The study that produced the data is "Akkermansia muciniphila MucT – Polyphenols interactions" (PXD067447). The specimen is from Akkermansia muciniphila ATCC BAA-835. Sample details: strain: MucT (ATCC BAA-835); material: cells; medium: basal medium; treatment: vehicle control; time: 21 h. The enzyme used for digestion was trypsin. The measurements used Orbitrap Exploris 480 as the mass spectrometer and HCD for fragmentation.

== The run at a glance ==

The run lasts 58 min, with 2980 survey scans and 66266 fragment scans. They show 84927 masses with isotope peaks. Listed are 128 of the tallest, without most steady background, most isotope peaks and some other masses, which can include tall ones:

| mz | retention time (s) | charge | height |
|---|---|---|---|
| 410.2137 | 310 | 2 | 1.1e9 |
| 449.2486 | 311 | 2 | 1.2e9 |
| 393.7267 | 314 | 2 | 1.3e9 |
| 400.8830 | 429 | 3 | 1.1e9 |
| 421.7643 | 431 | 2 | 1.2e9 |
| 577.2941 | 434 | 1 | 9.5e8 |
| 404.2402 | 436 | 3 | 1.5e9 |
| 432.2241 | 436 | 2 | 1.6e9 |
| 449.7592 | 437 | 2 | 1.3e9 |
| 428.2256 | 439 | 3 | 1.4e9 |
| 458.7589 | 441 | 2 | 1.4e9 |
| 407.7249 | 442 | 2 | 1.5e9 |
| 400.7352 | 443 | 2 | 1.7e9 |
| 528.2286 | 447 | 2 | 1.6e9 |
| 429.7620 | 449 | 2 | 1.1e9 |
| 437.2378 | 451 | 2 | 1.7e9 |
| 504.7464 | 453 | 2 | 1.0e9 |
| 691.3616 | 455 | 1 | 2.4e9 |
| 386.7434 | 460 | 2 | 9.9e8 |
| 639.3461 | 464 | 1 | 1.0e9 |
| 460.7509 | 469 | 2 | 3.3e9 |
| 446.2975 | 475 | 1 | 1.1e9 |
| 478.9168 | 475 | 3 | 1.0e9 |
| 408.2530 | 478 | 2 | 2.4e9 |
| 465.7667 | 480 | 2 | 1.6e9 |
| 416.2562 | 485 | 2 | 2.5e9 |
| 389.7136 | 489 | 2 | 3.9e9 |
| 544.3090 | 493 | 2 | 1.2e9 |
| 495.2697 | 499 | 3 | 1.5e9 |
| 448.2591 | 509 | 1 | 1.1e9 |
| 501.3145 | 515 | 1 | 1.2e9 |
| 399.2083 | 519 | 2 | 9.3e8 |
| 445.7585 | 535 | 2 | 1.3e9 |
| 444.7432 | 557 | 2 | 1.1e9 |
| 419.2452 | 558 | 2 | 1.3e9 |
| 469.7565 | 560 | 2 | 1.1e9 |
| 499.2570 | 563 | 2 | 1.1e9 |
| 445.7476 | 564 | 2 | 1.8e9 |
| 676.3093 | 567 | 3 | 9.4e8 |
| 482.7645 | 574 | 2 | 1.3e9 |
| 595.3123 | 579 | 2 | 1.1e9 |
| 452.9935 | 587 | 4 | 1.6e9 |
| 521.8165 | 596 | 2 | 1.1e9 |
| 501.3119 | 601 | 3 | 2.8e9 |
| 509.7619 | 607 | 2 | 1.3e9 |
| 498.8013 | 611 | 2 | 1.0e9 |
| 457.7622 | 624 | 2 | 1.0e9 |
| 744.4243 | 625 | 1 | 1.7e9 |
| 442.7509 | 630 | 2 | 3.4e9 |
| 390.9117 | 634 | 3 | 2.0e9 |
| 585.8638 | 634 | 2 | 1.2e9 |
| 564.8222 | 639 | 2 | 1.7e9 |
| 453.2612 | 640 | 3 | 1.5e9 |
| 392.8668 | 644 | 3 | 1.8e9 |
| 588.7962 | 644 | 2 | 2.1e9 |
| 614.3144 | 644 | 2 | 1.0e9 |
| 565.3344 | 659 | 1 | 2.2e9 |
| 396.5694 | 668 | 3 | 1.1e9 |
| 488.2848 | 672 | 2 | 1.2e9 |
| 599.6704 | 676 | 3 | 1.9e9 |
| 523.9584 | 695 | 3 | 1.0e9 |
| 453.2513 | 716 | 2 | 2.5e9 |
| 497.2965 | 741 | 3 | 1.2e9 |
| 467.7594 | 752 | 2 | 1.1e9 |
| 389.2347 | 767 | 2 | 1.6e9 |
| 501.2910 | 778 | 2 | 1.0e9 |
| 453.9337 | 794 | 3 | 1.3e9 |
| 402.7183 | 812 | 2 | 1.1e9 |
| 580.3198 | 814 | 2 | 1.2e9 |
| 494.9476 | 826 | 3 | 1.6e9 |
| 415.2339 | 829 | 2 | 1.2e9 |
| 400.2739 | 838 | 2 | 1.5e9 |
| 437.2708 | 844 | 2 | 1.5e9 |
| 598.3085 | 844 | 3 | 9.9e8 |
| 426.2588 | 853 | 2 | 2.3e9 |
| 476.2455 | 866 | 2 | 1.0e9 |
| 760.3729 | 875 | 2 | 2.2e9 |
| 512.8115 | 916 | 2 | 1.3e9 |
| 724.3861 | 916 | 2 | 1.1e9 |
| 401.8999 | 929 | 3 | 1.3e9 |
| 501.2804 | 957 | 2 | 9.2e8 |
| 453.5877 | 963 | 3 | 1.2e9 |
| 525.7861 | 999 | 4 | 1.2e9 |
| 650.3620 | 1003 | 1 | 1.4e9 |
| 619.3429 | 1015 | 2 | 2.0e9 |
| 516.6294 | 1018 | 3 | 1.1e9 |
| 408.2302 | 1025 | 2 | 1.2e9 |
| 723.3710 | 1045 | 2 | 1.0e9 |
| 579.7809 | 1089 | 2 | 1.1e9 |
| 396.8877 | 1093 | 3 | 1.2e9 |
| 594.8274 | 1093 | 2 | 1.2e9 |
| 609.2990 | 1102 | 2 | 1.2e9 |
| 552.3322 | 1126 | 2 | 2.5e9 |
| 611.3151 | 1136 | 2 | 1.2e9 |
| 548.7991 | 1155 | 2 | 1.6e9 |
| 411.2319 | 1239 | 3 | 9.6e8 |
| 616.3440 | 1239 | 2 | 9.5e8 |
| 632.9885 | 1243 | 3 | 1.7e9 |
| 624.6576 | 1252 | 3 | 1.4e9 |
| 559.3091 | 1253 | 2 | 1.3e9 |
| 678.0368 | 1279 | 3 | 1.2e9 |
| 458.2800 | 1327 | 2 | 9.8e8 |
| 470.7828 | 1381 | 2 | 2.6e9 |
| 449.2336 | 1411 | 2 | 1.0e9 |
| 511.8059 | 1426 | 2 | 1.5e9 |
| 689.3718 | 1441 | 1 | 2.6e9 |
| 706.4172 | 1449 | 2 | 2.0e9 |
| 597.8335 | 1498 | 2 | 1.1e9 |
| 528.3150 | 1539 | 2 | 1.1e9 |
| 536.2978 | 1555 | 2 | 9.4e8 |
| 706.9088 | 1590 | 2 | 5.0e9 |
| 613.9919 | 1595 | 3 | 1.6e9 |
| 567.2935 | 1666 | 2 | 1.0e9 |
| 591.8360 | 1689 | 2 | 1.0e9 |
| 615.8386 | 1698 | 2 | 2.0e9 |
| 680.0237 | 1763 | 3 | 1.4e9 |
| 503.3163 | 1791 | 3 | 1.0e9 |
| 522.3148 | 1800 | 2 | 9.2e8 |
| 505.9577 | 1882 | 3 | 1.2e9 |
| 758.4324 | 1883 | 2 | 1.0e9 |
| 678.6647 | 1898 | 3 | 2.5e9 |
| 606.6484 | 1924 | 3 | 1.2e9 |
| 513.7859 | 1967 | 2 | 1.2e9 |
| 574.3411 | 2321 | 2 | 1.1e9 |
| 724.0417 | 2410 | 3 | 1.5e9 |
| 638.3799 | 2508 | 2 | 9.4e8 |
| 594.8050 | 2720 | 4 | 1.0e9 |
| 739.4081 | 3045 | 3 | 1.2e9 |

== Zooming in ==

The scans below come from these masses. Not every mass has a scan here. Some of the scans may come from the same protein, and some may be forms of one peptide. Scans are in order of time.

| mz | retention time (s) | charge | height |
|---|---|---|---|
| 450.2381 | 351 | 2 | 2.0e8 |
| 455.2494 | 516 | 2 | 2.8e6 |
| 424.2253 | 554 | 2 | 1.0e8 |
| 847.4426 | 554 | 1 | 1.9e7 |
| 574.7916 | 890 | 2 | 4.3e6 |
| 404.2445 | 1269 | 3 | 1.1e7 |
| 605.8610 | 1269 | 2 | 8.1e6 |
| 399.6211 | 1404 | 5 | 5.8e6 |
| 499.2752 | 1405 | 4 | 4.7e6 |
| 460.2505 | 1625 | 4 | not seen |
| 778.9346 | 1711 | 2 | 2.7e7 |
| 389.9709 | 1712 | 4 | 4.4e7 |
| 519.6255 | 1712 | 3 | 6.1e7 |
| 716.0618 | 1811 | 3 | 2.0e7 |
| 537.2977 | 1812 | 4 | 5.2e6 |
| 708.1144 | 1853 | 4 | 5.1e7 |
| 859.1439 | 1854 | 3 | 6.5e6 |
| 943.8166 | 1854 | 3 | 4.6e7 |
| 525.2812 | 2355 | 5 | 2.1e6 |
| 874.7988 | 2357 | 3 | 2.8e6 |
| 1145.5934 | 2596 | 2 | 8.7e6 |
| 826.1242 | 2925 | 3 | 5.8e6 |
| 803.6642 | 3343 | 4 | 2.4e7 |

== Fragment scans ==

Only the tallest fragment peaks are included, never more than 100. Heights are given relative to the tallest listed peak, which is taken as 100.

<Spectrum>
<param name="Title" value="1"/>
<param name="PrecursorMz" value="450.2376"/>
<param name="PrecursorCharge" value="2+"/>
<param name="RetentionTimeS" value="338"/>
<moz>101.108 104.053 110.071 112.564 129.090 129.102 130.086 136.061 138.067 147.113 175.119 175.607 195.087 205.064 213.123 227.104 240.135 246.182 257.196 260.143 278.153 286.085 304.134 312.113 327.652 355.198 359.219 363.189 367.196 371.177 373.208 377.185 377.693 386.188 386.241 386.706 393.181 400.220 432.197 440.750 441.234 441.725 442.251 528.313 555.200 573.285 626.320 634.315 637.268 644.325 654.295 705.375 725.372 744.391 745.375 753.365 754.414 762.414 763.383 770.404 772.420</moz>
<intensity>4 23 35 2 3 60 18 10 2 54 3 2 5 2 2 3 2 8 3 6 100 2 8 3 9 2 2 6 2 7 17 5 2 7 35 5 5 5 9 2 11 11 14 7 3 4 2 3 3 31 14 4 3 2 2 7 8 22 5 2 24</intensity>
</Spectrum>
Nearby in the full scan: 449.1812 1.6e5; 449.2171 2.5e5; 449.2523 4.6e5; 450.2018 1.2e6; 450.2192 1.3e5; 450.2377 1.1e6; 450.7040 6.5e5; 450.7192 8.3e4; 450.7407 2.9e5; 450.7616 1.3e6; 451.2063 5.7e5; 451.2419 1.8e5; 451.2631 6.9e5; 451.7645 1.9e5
Candidate peptides:
  HGSRSEVK, 0.95
From: Glycosyl hydrolase family 98 putative carbohydrate binding module (Amuc_1438, B2UKY7)
Peak annotations: imm. K 101.11, imm. H 110.07, y1-H2O 129.10, y1-NH3 130.09, y1 147.11, b2 195.09, y2 246.18, b6++ 327.65, b7++ 377.19, parent-H2O++ 441.23, parent-NH3++ 441.73, b6-NH3 637.27, b6 654.30, a7 725.37, y7-H2O 744.39, y7-NH3 745.38, b7 753.37, y7 762.41

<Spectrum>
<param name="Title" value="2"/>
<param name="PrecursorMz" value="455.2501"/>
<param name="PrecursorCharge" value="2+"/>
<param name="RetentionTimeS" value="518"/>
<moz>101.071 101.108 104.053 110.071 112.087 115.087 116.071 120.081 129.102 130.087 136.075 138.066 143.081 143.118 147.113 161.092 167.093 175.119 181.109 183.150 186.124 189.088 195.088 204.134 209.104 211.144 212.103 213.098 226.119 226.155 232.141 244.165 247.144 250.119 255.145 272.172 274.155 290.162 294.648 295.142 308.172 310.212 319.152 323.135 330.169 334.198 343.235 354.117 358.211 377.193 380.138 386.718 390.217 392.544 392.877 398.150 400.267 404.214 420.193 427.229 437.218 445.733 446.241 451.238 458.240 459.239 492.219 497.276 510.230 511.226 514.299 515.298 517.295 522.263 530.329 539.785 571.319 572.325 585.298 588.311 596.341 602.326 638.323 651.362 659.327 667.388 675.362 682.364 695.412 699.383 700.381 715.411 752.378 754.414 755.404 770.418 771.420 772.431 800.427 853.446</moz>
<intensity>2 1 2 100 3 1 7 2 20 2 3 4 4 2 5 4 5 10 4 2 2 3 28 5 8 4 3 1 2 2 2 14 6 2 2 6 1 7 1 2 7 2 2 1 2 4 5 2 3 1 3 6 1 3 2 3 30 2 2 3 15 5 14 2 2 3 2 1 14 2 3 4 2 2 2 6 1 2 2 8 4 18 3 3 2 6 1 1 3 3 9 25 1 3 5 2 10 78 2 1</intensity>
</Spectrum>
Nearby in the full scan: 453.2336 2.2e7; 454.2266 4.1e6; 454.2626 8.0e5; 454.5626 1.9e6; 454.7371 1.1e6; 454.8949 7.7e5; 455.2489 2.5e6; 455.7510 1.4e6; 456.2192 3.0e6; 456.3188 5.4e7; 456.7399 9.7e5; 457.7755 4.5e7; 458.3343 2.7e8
Candidate peptides: unidentified

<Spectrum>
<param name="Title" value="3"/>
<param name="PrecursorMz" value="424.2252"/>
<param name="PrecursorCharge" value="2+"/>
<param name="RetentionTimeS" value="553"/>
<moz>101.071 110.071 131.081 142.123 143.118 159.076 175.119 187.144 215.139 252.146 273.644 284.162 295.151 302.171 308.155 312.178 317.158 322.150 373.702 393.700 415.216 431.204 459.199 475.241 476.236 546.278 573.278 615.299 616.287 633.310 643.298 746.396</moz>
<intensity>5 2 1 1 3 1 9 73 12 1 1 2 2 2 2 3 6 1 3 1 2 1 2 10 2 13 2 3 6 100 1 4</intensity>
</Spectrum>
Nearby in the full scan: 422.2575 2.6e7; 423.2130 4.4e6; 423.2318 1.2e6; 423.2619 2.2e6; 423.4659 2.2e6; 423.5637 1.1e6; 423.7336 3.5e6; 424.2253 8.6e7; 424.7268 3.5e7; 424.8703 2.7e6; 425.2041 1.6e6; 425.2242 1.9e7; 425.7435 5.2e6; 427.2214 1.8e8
Candidate peptides:
  TLSAYHR, 0.99
From: Glycosyl hydrolase family 98 putative carbohydrate binding module (Amuc_1438, B2UKY7)
Peak annotations: imm. H 110.07, internal SA-CO 131.08, internal SA 159.08, y1 175.12, a2 187.14, b2 215.14, y4++ 273.64, b3-H2O 284.16, y2-NH3 295.15, b3 302.17, y5-H2O++ 308.16, y2 312.18, y5++ 317.16, y6++ 373.70, parent-H2O++ 415.22, internal SAYH 459.20, y3 475.24, y4 546.28, y5-H2O 615.30, y5-NH3 616.29, y5 633.31, y6 746.40

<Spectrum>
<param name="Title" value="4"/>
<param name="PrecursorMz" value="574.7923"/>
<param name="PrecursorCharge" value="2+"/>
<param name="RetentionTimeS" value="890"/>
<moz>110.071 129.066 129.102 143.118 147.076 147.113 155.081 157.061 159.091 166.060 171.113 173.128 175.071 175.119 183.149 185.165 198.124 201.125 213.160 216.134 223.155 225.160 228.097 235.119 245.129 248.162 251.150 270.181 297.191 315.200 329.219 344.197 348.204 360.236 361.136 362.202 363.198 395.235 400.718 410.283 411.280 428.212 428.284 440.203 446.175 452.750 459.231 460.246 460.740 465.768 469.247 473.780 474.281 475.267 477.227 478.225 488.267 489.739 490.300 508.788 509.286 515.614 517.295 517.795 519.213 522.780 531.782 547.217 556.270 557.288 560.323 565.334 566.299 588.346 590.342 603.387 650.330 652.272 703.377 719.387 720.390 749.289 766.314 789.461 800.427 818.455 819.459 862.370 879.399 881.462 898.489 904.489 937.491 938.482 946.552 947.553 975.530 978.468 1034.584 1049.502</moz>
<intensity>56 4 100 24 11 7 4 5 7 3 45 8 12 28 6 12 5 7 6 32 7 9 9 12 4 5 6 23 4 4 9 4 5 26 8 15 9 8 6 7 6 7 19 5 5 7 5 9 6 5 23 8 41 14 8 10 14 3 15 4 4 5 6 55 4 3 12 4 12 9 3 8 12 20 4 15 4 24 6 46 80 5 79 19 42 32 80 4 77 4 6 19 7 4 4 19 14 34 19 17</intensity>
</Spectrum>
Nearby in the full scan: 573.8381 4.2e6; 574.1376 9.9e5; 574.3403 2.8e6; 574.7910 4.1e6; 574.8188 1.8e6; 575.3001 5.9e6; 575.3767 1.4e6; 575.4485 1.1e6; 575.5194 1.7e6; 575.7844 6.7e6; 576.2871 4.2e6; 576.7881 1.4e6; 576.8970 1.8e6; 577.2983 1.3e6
Candidate peptides:
  VAVLNC[Propionamide]DSTR, 0.90
From: Glycosyl hydrolase family 98 putative carbohydrate binding module (Amuc_1438, B2UKY7)
Peak annotations: a2 143.12, b2 171.11, y1 175.12, b3 270.18, y3 363.20, y7++ 440.20, y4 478.23, y8++ 489.74, y5 652.27, y6-NH3 749.29, y6 766.31, y7-NH3 862.37, y7 879.40, y8 978.47, y9 1049.50

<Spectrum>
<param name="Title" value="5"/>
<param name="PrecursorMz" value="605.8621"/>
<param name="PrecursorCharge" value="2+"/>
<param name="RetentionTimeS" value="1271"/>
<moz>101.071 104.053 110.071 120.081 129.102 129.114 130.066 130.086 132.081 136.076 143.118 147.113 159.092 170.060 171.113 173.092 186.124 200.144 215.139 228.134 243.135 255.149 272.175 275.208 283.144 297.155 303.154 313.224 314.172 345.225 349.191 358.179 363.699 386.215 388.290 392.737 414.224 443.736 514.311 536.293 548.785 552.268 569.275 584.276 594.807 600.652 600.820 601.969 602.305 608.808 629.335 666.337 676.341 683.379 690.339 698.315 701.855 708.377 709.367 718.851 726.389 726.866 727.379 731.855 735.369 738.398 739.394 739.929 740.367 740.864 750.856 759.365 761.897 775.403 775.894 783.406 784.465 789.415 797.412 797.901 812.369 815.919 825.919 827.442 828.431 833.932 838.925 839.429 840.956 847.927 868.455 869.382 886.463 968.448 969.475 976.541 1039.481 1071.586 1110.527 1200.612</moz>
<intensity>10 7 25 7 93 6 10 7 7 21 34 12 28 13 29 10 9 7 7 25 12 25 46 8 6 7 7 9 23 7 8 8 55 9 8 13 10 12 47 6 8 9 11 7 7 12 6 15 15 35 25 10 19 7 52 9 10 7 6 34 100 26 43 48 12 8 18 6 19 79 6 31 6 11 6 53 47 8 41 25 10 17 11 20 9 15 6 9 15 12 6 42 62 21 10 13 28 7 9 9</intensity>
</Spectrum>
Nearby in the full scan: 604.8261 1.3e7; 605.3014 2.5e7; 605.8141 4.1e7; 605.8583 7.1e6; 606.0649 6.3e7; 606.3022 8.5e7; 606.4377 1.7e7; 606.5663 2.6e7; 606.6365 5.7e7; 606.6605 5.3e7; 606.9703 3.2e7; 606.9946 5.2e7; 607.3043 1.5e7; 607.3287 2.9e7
Candidate peptides:
  LEAIPVKDGLR, 0.85
From: Glycosyl hydrolase family 98 putative carbohydrate binding module (Amuc_1438, B2UKY7)
Peak annotations: imm. R 129.11, a2 215.14, b2 243.14, b3 314.17, y3 345.23, y7++ 392.74, y7 784.47
Probable second peptide in the scan: VAGLGNEGYAMK [z=2] - y1 147.11, b2 171.11, b3 228.13, y3 349.19, y5 569.28, y6 698.32, y8 869.38, y10 1039.48, y11 1110.53

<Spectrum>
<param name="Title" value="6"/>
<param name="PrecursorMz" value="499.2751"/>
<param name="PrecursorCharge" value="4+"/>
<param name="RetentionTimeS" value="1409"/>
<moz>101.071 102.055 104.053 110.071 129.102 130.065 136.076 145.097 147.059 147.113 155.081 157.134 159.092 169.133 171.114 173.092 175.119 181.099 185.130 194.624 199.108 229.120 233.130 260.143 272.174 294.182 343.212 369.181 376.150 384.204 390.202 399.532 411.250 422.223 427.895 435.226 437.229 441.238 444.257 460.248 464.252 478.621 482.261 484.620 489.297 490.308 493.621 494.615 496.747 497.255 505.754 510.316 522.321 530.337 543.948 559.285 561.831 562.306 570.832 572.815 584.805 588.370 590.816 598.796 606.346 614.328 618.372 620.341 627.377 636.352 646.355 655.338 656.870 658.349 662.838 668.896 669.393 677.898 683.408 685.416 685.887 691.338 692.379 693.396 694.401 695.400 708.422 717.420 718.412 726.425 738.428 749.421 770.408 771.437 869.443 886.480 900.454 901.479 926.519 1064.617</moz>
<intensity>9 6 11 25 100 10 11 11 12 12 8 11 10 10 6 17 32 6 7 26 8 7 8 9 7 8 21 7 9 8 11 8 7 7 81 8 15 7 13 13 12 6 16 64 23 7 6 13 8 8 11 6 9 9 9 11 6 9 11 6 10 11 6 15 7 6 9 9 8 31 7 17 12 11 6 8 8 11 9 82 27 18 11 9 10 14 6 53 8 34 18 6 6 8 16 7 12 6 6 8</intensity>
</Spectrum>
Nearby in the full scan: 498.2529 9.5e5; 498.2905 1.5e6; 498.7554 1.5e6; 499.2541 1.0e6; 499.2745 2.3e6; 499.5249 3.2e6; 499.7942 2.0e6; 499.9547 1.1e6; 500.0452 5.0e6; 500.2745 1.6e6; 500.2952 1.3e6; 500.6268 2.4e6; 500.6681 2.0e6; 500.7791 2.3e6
Candidate peptides:
  HGSRSEVKEWLPVWKR, 0.90
From: Glycosyl hydrolase family 98 putative carbohydrate binding module (Amuc_1438, B2UKY7)
Peak annotations: imm. E 102.06, imm. H 110.07, imm. W 159.09, y1 175.12, y5++ 343.21, b10+++ 399.53, b11+++ 437.23, b8++ 441.24, y3 489.30, b9-H2O++ 496.75, b9++ 505.75, y4 588.37, b10++ 598.80, b11++ 655.34, y5 685.42, b15-H2O++ 901.48

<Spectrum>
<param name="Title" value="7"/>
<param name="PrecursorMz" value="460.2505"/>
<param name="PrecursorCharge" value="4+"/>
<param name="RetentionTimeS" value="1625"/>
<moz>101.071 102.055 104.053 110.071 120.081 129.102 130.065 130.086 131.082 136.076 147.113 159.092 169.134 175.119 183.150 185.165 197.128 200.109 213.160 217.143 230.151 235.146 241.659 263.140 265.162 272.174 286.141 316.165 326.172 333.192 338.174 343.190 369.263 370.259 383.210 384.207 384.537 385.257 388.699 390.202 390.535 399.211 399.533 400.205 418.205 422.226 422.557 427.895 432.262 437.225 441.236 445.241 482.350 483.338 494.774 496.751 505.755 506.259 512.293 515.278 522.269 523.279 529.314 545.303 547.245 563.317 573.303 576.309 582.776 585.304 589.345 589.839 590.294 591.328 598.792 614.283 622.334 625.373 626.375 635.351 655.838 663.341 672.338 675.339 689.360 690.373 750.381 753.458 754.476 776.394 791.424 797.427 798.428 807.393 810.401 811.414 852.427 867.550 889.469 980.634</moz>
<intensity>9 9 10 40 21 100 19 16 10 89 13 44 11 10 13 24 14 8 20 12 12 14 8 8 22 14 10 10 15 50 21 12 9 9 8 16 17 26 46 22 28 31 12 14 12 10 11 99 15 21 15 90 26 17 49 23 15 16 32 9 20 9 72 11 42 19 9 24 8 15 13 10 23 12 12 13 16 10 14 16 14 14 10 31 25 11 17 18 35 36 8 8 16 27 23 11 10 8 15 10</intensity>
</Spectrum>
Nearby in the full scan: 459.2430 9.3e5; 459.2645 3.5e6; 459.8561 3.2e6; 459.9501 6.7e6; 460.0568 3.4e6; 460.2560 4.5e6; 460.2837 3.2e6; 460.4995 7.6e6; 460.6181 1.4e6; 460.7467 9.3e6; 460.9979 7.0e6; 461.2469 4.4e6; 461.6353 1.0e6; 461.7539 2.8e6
Compared with scan 6, the neutral mass is about 156.10 Da lighter. Shared peaks include scan 6's b8++, b9++, b10++, b10+++ and b11+++. Shifted by that mass, divided by the ion's charge: that scan's y3 to 333.19 (y2 here), y4 to 432.26 (y3 here), y5 to 529.31 (y4 here), y5++ to 265.16 (y4++ here).
Candidate peptides:
  HGSRSEVKEWLPVWK, 0.90
From: Glycosyl hydrolase family 98 putative carbohydrate binding module (Amuc_1438, B2UKY7)
Peak annotations: imm. E 102.06, imm. H 110.07, y1-H2O 129.10, y1-NH3 130.09, y1 147.11, imm. W 159.09, y4++ 265.16, y2-NH3 316.17, y2 333.19, internal PVW 383.21, b10+++ 399.53, y3 432.26, b11+++ 437.23, b8++ 441.24, b9-H2O++ 496.75, b9++ 505.76, b9++ isotope 506.26, y4-NH3 512.29, y4 529.31, b10++ 598.79, y5-NH3 625.37
Probable second peptide in the scan: NFKAEVYVLTKEEGGR [z=4] - y1 175.12, y4 418.21, y5 547.25, b5 590.29, y6 675.34, b6 689.36, y7 776.39, b7 852.43

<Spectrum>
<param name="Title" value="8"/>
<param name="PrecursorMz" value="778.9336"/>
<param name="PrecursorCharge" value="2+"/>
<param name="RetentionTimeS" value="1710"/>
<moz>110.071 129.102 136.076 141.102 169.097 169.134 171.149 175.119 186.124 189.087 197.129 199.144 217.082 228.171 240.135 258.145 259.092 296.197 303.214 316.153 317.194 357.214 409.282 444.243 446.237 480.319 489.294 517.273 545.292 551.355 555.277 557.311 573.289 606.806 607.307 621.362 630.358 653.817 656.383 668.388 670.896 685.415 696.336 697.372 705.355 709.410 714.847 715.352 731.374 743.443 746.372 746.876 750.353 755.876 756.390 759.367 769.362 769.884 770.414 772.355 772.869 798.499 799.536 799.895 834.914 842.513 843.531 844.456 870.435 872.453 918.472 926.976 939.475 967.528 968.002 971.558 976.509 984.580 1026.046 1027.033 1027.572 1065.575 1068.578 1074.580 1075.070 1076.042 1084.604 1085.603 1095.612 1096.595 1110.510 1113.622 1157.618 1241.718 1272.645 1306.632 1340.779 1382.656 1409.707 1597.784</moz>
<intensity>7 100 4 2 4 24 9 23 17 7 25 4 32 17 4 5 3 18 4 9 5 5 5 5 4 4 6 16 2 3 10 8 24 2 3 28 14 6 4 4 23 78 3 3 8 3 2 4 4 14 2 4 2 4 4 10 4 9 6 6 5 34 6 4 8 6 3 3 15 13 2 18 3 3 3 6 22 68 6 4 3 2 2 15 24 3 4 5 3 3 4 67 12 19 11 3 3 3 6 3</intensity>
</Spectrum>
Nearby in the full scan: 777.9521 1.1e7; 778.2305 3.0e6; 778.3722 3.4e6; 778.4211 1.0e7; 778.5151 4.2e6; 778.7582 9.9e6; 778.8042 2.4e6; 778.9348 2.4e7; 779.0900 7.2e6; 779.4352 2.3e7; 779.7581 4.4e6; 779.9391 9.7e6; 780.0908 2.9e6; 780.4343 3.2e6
Against scan 6, the neutral mass is about 437.22 Da lighter. The peaks in common include that scan's y1, y3 and y5.
Candidate peptides:
  SEVKEWLPVWKR, 0.99
From: Glycosyl hydrolase family 98 putative carbohydrate binding module (Amuc_1438, B2UKY7)
Peak annotations: internal PV-CO 169.13, y1 175.12, a2 189.09, internal PV 197.13, b2 217.08, internal VK 228.17, internal KE-H2O 240.14, internal KE 258.15, y2 303.21, b3 316.15, internal EVK 357.21, b4 444.24, y3 489.29, a5 545.29, b5-H2O 555.28, y8++ 557.31, b5 573.29, y9++ 621.36, y5-NH3 668.39, y10++ 670.90, y5 685.42, a6 731.37, b6 759.37, parent-NH3++ 770.41, y6 798.50, a7 844.46, b7 872.45, y7 984.58, b9 1068.58, y8-H2O 1095.61, y8-NH3 1096.60, y8 1113.62, y9 1241.72, y10 1340.78
Probable second peptide in the scan: GKPVVLAASTHDGEEVLIAEAAR [z=3] - b2 186.12, y3 317.19, y4 446.24, y5 517.27, y6 630.36, y7 743.44, y8 842.51, y9 971.56, y11 1157.62, y12 1272.65, y13 1409.71, y15 1597.78

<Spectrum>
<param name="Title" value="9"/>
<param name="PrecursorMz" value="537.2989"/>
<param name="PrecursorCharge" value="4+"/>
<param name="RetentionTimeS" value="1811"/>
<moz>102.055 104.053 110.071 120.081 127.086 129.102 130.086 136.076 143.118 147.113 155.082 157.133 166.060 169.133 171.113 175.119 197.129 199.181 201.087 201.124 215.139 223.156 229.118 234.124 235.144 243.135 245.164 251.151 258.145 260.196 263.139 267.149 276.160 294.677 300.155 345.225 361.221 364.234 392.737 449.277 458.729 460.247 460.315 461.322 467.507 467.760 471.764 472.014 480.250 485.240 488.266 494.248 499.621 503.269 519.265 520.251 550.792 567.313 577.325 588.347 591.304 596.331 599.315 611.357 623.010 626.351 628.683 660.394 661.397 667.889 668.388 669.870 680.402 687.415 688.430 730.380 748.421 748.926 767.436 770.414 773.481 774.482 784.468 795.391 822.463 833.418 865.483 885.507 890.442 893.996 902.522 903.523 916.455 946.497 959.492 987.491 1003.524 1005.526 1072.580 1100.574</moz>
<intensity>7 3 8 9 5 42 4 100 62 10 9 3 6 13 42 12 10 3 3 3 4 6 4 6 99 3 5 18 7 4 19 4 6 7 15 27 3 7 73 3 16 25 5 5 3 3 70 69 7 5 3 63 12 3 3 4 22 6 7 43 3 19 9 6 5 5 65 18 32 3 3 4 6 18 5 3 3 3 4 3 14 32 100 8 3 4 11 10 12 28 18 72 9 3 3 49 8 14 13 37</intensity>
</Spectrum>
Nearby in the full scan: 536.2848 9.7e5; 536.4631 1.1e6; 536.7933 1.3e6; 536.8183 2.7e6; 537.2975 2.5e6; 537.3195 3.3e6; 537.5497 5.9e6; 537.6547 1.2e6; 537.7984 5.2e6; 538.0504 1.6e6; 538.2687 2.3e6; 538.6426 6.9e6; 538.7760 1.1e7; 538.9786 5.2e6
Compared with scan 5, the neutral mass is about 935.46 Da heavier. Shared peaks include scan 5's y3, y7 and y7++.
Candidate peptides:
  YVPGSFERLEAIPVKDGLR, 0.99
From: Glycosyl hydrolase family 98 putative carbohydrate binding module (Amuc_1438, B2UKY7)
Peak annotations: imm. E 102.06, imm. F 120.08, imm. Y 136.08, y1 175.12, a2 235.14, b2 263.14, y5++ 294.68, y3 345.23, y7++ 392.74, y8++ 449.28, y4 460.25, y17++++ 471.76, y17++++ isotope 472.01, internal SFER 520.25, y15+++ 577.33, y5 588.35, y16+++ 596.33, y17+++ 628.68, y6 687.42, b13++ 730.38, y7-NH3 767.44, y7 784.47, y15++ 865.48, y16++ 894.00
Probable second peptide in the scan: AVELAESILK [z=2] - y1 147.11, b2 171.11, y2 260.20, b3 300.16, y4 460.32, y6 660.39, y7 773.48, y8 902.52

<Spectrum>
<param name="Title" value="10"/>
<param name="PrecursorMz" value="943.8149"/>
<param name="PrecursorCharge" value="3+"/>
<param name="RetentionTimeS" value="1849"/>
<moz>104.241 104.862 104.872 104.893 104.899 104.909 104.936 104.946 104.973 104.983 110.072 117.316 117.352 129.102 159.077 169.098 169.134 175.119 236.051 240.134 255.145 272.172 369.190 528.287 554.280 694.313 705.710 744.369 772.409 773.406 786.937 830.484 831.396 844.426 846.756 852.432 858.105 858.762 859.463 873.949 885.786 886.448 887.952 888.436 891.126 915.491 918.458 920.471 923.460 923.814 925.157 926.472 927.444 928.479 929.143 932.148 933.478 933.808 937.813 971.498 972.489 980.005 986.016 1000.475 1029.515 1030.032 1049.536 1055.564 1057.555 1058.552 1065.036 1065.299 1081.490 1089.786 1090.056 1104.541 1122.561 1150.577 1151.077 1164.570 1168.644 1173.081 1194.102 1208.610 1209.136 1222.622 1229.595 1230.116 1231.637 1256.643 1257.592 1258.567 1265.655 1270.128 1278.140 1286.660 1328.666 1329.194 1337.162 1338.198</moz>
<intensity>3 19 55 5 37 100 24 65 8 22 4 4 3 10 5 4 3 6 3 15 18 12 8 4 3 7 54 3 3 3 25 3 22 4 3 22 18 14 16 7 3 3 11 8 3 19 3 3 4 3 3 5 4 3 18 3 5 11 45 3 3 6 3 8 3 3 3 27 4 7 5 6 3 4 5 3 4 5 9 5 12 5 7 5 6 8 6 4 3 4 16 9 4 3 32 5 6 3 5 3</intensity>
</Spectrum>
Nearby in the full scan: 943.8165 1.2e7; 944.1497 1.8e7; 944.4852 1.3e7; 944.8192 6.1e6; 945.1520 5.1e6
Candidate peptides:
  ASVPASSDREGAEFTRLPVSWTVNPR, 0.99
From: Glycosyl hydrolase family 98 putative carbohydrate binding module (Amuc_1438, B2UKY7)
Peak annotations: b2 159.08, y1 175.12, b3-H2O 240.13, y2-NH3 255.15, y2 272.17, y3-NH3 369.19, y9++ 528.29, b14-NH3++ 694.31, y6 772.41, y13++ 786.94, b16++ 831.40, y23+++ 858.11, b17++ 887.95, y24+++ 891.13, y16++ 915.49, parent-H2O+++ 937.81, y17-NH3++ 971.50, y17++ 980.01, b19++ 986.02, b10 1000.48, b20++ 1029.52, y18-NH3++ 1049.54, y9 1055.56, b21++ 1122.56, y20-NH3++ 1150.58, y20-NH3++ isotope 1151.08, b22-NH3++ 1164.57, y10 1168.64, b22++ 1173.08, y21-NH3++ 1194.10, b23++ 1222.62, y22-NH3++ 1229.60, b13 1257.59, y23-NH3++ 1278.14, y23++ 1286.66

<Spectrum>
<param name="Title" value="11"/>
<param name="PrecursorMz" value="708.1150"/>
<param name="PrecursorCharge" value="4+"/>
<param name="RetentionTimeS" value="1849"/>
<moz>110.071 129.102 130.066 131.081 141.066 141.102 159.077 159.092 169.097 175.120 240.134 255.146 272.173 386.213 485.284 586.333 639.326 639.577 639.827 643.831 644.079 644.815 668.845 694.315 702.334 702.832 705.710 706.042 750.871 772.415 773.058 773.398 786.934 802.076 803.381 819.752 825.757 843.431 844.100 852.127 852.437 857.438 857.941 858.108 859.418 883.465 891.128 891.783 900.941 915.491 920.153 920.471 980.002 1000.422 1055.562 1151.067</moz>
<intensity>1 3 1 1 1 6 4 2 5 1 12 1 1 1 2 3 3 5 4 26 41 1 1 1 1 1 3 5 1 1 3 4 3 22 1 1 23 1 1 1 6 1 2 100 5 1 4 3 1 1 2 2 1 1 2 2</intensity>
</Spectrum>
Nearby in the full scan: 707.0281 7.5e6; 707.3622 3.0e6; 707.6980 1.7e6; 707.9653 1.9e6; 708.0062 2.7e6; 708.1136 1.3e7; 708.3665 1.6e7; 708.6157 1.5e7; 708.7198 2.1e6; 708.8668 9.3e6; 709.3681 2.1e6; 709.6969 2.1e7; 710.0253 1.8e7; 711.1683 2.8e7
Same neutral mass as scan 10, at another charge and at about the same time. The peaks in common include scan 10's y2, y6, y9, y13++, y16++, y17++, y23+++ and y24+++.
Candidate peptides:
  ASVPASSDREGAEFTRLPVSWTVNPR, 0.99
From: Glycosyl hydrolase family 98 putative carbohydrate binding module (Amuc_1438, B2UKY7)
Peak annotations: a2 131.08, b2-H2O 141.07, internal PA-CO 141.10, b2 159.08, imm. W 159.09, internal PA 169.10, y1 175.12, b3-H2O 240.13, y2-NH3 255.15, y2 272.17, y3 386.21, y4 485.28, y5 586.33, y23++++ 643.83, y23++++ isotope 644.08, b14-NH3++ 694.32, b14++ 702.83, y18+++ 705.71, y18+++ isotope 706.04, y6 772.42, y20+++ 773.06, y20+++ isotope 773.40, y13++ 786.93, y21+++ 802.08, y22+++ 825.76, y23+++ 858.11, y24+++ 891.13, y16++ 915.49, y25+++ 920.15, y17++ 980.00, y9 1055.56

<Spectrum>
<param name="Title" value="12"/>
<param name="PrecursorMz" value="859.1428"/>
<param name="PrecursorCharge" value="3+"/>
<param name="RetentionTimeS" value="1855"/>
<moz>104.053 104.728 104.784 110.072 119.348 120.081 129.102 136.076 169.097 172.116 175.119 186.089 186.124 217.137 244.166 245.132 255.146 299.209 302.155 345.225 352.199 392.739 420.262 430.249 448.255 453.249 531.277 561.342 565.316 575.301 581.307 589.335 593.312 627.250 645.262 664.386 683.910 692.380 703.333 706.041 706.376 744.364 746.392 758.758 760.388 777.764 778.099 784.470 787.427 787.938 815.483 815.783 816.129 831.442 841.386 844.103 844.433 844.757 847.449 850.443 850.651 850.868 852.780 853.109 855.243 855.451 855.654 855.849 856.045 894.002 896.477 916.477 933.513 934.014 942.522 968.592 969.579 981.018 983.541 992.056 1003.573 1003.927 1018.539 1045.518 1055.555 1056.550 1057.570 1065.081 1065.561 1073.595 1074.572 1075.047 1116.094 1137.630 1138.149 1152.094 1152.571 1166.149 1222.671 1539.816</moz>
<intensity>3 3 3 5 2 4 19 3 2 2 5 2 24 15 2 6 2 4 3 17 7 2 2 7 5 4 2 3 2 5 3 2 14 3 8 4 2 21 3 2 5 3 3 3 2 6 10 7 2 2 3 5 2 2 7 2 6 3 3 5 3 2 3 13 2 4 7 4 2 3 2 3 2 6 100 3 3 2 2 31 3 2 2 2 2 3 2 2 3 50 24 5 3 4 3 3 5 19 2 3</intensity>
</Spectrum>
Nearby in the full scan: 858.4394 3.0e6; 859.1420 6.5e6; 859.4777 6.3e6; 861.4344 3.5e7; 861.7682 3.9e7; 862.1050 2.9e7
Compared with scan 9, the neutral mass is about 429.24 Da heavier. The peaks in common include that scan's y1, y3, y7, y7++ and y16++. Moved by the same mass: that scan's b2 to 692.38 (b6 here).
Candidate peptides:
  MLGKYVPGSFERLEAIPVKDGLR, 0.75
  MIGKYVPGSFERLEAIPVKDGLR, 0.20
I/L variants: identical fragment masses.
From: Glycosyl hydrolase family 98 putative carbohydrate binding module (Amuc_1438, B2UKY7)
Peak annotations (first sequence): imm. M 104.05, imm. F 120.08, imm. Y 136.08, y1 175.12, internal GK 186.12, a2 217.14, b2 245.13, internal LGK 299.21, b3 302.16, y3 345.23, y7++ 392.74, b4 430.25, internal GKYV 448.26, a5 565.32, b5-H2O 575.30, b5 593.31, a6 664.39, y12++ 683.91, b6 692.38, y20+++ 758.76, y21+++ 777.76, y21+++ isotope 778.10, y7 784.47, y16++ 894.00, b16++ 896.48, y17-H2O++ 933.51, y17-NH3++ 934.01, y17++ 942.52, y9 968.59, y18-NH3++ 983.54, y18++ 992.06, y19-NH3++ 1065.08, y19++ 1073.60, b20++ 1116.09, y20++ 1137.63, y21++ 1166.15

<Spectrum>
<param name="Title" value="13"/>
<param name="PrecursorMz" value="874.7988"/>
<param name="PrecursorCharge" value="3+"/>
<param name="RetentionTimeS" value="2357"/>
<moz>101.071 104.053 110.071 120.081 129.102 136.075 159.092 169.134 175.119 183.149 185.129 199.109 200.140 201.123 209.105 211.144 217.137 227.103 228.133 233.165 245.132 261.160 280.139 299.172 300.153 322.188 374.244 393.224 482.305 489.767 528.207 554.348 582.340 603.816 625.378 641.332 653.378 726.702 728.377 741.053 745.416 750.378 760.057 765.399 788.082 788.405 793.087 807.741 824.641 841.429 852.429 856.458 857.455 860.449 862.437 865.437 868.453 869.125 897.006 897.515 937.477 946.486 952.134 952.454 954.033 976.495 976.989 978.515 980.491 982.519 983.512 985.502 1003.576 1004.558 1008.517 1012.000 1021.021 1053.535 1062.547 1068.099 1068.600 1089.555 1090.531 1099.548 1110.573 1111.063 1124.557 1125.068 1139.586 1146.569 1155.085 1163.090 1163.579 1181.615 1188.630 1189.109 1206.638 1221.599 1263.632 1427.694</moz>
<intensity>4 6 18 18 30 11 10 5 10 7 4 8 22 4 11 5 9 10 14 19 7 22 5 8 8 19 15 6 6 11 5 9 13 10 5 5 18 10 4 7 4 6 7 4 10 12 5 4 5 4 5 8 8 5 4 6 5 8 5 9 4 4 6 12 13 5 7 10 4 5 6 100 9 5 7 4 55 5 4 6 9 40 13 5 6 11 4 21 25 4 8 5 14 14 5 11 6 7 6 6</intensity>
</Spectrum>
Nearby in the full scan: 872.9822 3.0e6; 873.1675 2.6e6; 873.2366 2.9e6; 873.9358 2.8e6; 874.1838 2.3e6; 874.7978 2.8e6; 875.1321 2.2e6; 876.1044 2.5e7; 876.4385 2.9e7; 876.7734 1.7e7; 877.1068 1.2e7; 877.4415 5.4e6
Candidate peptides:
  FILAHAPAVFAYDLDGRWKEFR, 0.90
From: Glycosyl hydrolase family 98 putative carbohydrate binding module (Amuc_1438, B2UKY7)
Peak annotations: imm. H 110.07, imm. F 120.08, imm. Y 136.08, imm. W 159.09, y1 175.12, internal LA 185.13, internal AH 209.11, a2 233.17, b2 261.16, internal AHA 280.14, y2 322.19, b3 374.24, internal LAHA 393.22, y7++ 489.77, a5 554.35, b5 582.34, b6 653.38, y19+++ 750.38, y5 765.40, parent-NH3+++ 869.13, y16-H2O++ 976.50, y16-NH3++ 976.99, y16++ 985.50, y17++ 1021.02, y18++ 1089.56, y19++ 1125.07, y20++ 1181.62, y9-H2O 1188.63, y9 1206.64

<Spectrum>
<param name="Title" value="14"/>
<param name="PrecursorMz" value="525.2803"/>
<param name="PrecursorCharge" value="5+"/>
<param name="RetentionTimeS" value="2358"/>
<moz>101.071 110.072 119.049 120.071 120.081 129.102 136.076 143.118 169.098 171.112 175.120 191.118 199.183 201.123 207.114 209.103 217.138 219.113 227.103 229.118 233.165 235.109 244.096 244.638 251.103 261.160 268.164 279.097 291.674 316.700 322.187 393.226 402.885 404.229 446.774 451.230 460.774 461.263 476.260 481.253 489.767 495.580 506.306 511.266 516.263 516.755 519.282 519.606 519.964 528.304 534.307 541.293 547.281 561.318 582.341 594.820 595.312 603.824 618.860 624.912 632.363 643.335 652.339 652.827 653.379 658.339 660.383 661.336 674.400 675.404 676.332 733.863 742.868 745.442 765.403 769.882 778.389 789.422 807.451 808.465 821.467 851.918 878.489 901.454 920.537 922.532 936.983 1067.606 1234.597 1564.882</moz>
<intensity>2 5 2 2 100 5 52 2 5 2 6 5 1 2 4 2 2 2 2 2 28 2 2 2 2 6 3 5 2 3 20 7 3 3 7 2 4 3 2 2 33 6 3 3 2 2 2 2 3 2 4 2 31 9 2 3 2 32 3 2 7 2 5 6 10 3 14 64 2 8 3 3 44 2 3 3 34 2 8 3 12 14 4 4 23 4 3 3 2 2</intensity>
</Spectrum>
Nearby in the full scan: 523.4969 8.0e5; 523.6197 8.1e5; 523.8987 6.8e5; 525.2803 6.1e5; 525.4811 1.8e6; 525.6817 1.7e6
Same neutral mass as scan 13, in a different charge state and at about the same time. Recurring here: that scan's b2, b5, b6, y1, y2, y5 and y7++.
Candidate peptides:
  FILAHAPAVFAYDLDGRWKEFR, 0.99
From: Glycosyl hydrolase family 98 putative carbohydrate binding module (Amuc_1438, B2UKY7)
Peak annotations: imm. H 110.07, imm. F 120.08, imm. Y 136.08, internal AV-CO 143.12, internal AP 169.10, internal AV 171.11, y1 175.12, internal FA-CO 191.12, internal DL-CO 201.12, internal AY-CO 207.11, internal AH 209.10, internal FA 219.11, internal DL 229.12, a2 233.17, internal AY 235.11, internal YD-CO 251.10, b2 261.16, internal PAV 268.16, internal YD 279.10, b5++ 291.67, y2 322.19, internal LAHA 393.23, y9+++ 402.89, y3 451.23, b9++ 460.77, y6++ 461.26, y7-NH3++ 481.25, y7++ 489.77, y11+++ 495.58, internal GRWK 528.30, b10++ 534.31, y8++ 547.28, y4-H2O 561.32, b5 582.34, y9-H2O++ 594.82, y9-NH3++ 595.31, y9++ 603.82, y10-H2O++ 652.34, y10-NH3++ 652.83, b6 653.38, y10++ 661.34, y11-H2O++ 733.86, y11++ 742.87, y5 765.40, y12-NH3++ 769.88, y12++ 778.39, b8 821.47, y13++ 851.92, y14++ 901.45, b9 920.54, y15++ 936.98, b10 1067.61

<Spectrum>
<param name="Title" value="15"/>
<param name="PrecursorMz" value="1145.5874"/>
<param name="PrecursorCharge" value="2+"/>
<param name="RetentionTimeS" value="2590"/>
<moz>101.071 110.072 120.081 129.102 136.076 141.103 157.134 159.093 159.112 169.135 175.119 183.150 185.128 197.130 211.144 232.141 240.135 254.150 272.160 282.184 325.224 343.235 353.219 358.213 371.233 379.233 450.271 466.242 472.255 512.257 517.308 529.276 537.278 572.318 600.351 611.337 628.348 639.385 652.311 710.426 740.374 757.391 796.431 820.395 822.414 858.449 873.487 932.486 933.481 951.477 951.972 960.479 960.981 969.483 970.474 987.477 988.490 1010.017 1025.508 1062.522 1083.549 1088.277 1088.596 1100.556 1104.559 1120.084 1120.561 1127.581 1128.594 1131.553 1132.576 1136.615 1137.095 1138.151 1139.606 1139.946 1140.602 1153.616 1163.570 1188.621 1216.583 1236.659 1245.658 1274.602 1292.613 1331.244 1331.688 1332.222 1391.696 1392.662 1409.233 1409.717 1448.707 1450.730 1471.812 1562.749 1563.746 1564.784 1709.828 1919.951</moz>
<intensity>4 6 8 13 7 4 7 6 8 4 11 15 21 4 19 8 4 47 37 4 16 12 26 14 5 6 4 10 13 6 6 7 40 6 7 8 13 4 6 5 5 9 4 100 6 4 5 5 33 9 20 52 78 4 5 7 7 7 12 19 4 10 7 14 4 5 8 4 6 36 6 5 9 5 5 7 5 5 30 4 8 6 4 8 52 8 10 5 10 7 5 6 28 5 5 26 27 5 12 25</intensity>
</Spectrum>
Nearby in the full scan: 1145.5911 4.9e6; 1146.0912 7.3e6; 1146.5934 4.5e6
Candidate peptides:
  LASVPLFNGVETELPADASFGR, 0.99
From: Glycosyl hydrolase family 98 putative carbohydrate binding module (Amuc_1438, B2UKY7)
Peak annotations: imm. F 120.08, a2 157.13, internal VP-CO 169.14, y1 175.12, internal PL-CO 183.15, b2 185.13, internal VP 197.13, internal PL 211.14, y2 232.14, b3-H2O 254.15, b3 272.16, internal LPA 282.18, a4 343.24, b4-H2O 353.22, internal PLF 358.21, b4 371.23, b5-H2O 450.27, y4 466.24, internal PLFN 472.26, internal PLFNG 529.28, y5 537.28, internal PLFNGV 628.35, y6 652.31, b7-H2O 710.43, y8 820.40, y9 933.48, y18-H2O++ 951.48, y18-NH3++ 951.97, y18++ 960.48, y18++ isotope 960.98, y19++ 1010.02, y10 1062.52, y11 1163.57, y12-H2O 1274.60, y12 1292.61, y14 1448.71, y15 1562.75, y15 isotope 1563.75, y16 1709.83, y18 1919.95

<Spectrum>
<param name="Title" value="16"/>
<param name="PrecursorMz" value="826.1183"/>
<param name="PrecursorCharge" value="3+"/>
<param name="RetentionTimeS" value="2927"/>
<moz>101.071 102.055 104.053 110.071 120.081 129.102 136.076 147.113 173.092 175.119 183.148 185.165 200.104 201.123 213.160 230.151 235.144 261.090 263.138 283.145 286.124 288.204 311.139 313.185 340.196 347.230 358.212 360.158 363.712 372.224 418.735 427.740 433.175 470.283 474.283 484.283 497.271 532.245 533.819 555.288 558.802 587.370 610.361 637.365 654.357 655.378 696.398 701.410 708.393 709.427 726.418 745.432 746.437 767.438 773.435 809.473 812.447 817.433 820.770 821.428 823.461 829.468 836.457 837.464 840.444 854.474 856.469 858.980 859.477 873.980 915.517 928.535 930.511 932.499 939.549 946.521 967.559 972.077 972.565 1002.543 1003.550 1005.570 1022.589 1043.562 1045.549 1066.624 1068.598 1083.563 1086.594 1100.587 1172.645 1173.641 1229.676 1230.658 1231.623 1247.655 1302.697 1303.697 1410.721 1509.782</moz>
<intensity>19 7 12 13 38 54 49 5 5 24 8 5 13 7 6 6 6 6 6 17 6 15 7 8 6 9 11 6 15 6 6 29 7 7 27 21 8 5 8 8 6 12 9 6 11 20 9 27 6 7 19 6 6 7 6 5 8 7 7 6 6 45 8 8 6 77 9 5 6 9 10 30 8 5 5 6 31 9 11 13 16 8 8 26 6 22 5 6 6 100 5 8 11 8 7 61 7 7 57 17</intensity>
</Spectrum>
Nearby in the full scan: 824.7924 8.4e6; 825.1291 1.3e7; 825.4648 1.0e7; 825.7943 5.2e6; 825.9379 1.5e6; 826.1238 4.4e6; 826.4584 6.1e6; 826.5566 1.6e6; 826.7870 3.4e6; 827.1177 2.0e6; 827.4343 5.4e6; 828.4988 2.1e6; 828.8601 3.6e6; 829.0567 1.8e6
Candidate peptides:
  GTKAPSLAQIVYFGDVQNLWIR, 0.99
From: Glycosyl hydrolase family 98 putative carbohydrate binding module (Amuc_1438, B2UKY7)
Peak annotations: imm. Q 101.07, imm. F 120.08, imm. Y 136.08, y1 175.12, internal IV-CO 185.17, internal AQ 200.10, internal SL 201.12, internal IV 213.16, internal TK 230.15, b6-NH3++ 263.14, internal YF-CO 283.15, y2 288.20, internal YF 311.14, b4-H2O 340.20, b4 358.21, b8++ 363.71, b9-H2O++ 418.74, b9++ 427.74, y3 474.28, b10++ 484.28, internal PSLAQ 497.27, b11++ 533.82, y4 587.37, internal PSLAQI 610.36, b7-H2O 637.37, b7 655.38, y5 701.41, b8 726.42, y6-NH3 812.45, y6 829.47, b9-H2O 836.46, b9-H2O isotope 837.46, b9 854.47, y7 928.54, b10 967.56, y17-H2O++ 1002.54, y8 1043.56, b11 1066.62, y9-NH3 1083.56, y19-H2O++ 1086.59, y9 1100.59, y10 1247.66, y11 1410.72, y12 1509.78

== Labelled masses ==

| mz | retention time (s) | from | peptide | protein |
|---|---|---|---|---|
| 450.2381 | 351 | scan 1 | HGSRSEVK | Glycosyl hydrolase family 98 putative carbohydrate binding module (B2UKY7) |
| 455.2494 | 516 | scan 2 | no label | - |
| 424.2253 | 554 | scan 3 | TLSAYHR | Glycosyl hydrolase family 98 putative carbohydrate binding module (B2UKY7) |
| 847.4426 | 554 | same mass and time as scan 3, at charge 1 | TLSAYHR | Glycosyl hydrolase family 98 putative carbohydrate binding module (B2UKY7) |
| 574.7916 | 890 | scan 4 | VAVLNC[Propionamide]DSTR | Glycosyl hydrolase family 98 putative carbohydrate binding module (B2UKY7) |
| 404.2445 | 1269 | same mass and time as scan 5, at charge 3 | LEAIPVKDGLR | Glycosyl hydrolase family 98 putative carbohydrate binding module (B2UKY7) |
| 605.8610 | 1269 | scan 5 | LEAIPVKDGLR | Glycosyl hydrolase family 98 putative carbohydrate binding module (B2UKY7) |
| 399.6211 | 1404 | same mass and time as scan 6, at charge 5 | HGSRSEVKEWLPVWKR | Glycosyl hydrolase family 98 putative carbohydrate binding module (B2UKY7) |
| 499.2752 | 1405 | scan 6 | HGSRSEVKEWLPVWKR | Glycosyl hydrolase family 98 putative carbohydrate binding module (B2UKY7) |
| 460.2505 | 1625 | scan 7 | HGSRSEVKEWLPVWK | Glycosyl hydrolase family 98 putative carbohydrate binding module (B2UKY7) |
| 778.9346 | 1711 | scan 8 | SEVKEWLPVWKR | Glycosyl hydrolase family 98 putative carbohydrate binding module (B2UKY7) |
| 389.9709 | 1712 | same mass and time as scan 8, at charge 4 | SEVKEWLPVWKR | Glycosyl hydrolase family 98 putative carbohydrate binding module (B2UKY7) |
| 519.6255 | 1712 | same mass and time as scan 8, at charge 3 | SEVKEWLPVWKR | Glycosyl hydrolase family 98 putative carbohydrate binding module (B2UKY7) |
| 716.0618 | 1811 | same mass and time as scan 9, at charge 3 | YVPGSFERLEAIPVKDGLR | Glycosyl hydrolase family 98 putative carbohydrate binding module (B2UKY7) |
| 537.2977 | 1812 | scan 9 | YVPGSFERLEAIPVKDGLR | Glycosyl hydrolase family 98 putative carbohydrate binding module (B2UKY7) |
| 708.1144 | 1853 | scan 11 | ASVPASSDREGAEFTRLPVSWTVNPR | Glycosyl hydrolase family 98 putative carbohydrate binding module (B2UKY7) |
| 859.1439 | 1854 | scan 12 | MLGKYVPGSFERLEAIPVKDGLR (I or L uncertain) | Glycosyl hydrolase family 98 putative carbohydrate binding module (B2UKY7) |
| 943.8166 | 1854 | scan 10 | ASVPASSDREGAEFTRLPVSWTVNPR | Glycosyl hydrolase family 98 putative carbohydrate binding module (B2UKY7) |
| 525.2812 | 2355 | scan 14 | FILAHAPAVFAYDLDGRWKEFR | Glycosyl hydrolase family 98 putative carbohydrate binding module (B2UKY7) |
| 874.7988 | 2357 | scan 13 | FILAHAPAVFAYDLDGRWKEFR | Glycosyl hydrolase family 98 putative carbohydrate binding module (B2UKY7) |
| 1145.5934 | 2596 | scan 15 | LASVPLFNGVETELPADASFGR | Glycosyl hydrolase family 98 putative carbohydrate binding module (B2UKY7) |
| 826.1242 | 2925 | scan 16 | GTKAPSLAQIVYFGDVQNLWIR | Glycosyl hydrolase family 98 putative carbohydrate binding module (B2UKY7) |
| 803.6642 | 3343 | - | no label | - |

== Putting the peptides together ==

- Scans 1, 3, 4, 5, 6, 7, 8, 9, 10, 11, 12, 13, 14, 15 and 16: 13 peptides of Glycosyl hydrolase family 98 putative carbohydrate binding module (Amuc_1438, B2UKY7). These scans cover residues 35-60, 71-77, 302-346, 405-414, 427-448, 465-480 and 545-566 of its 639 residues.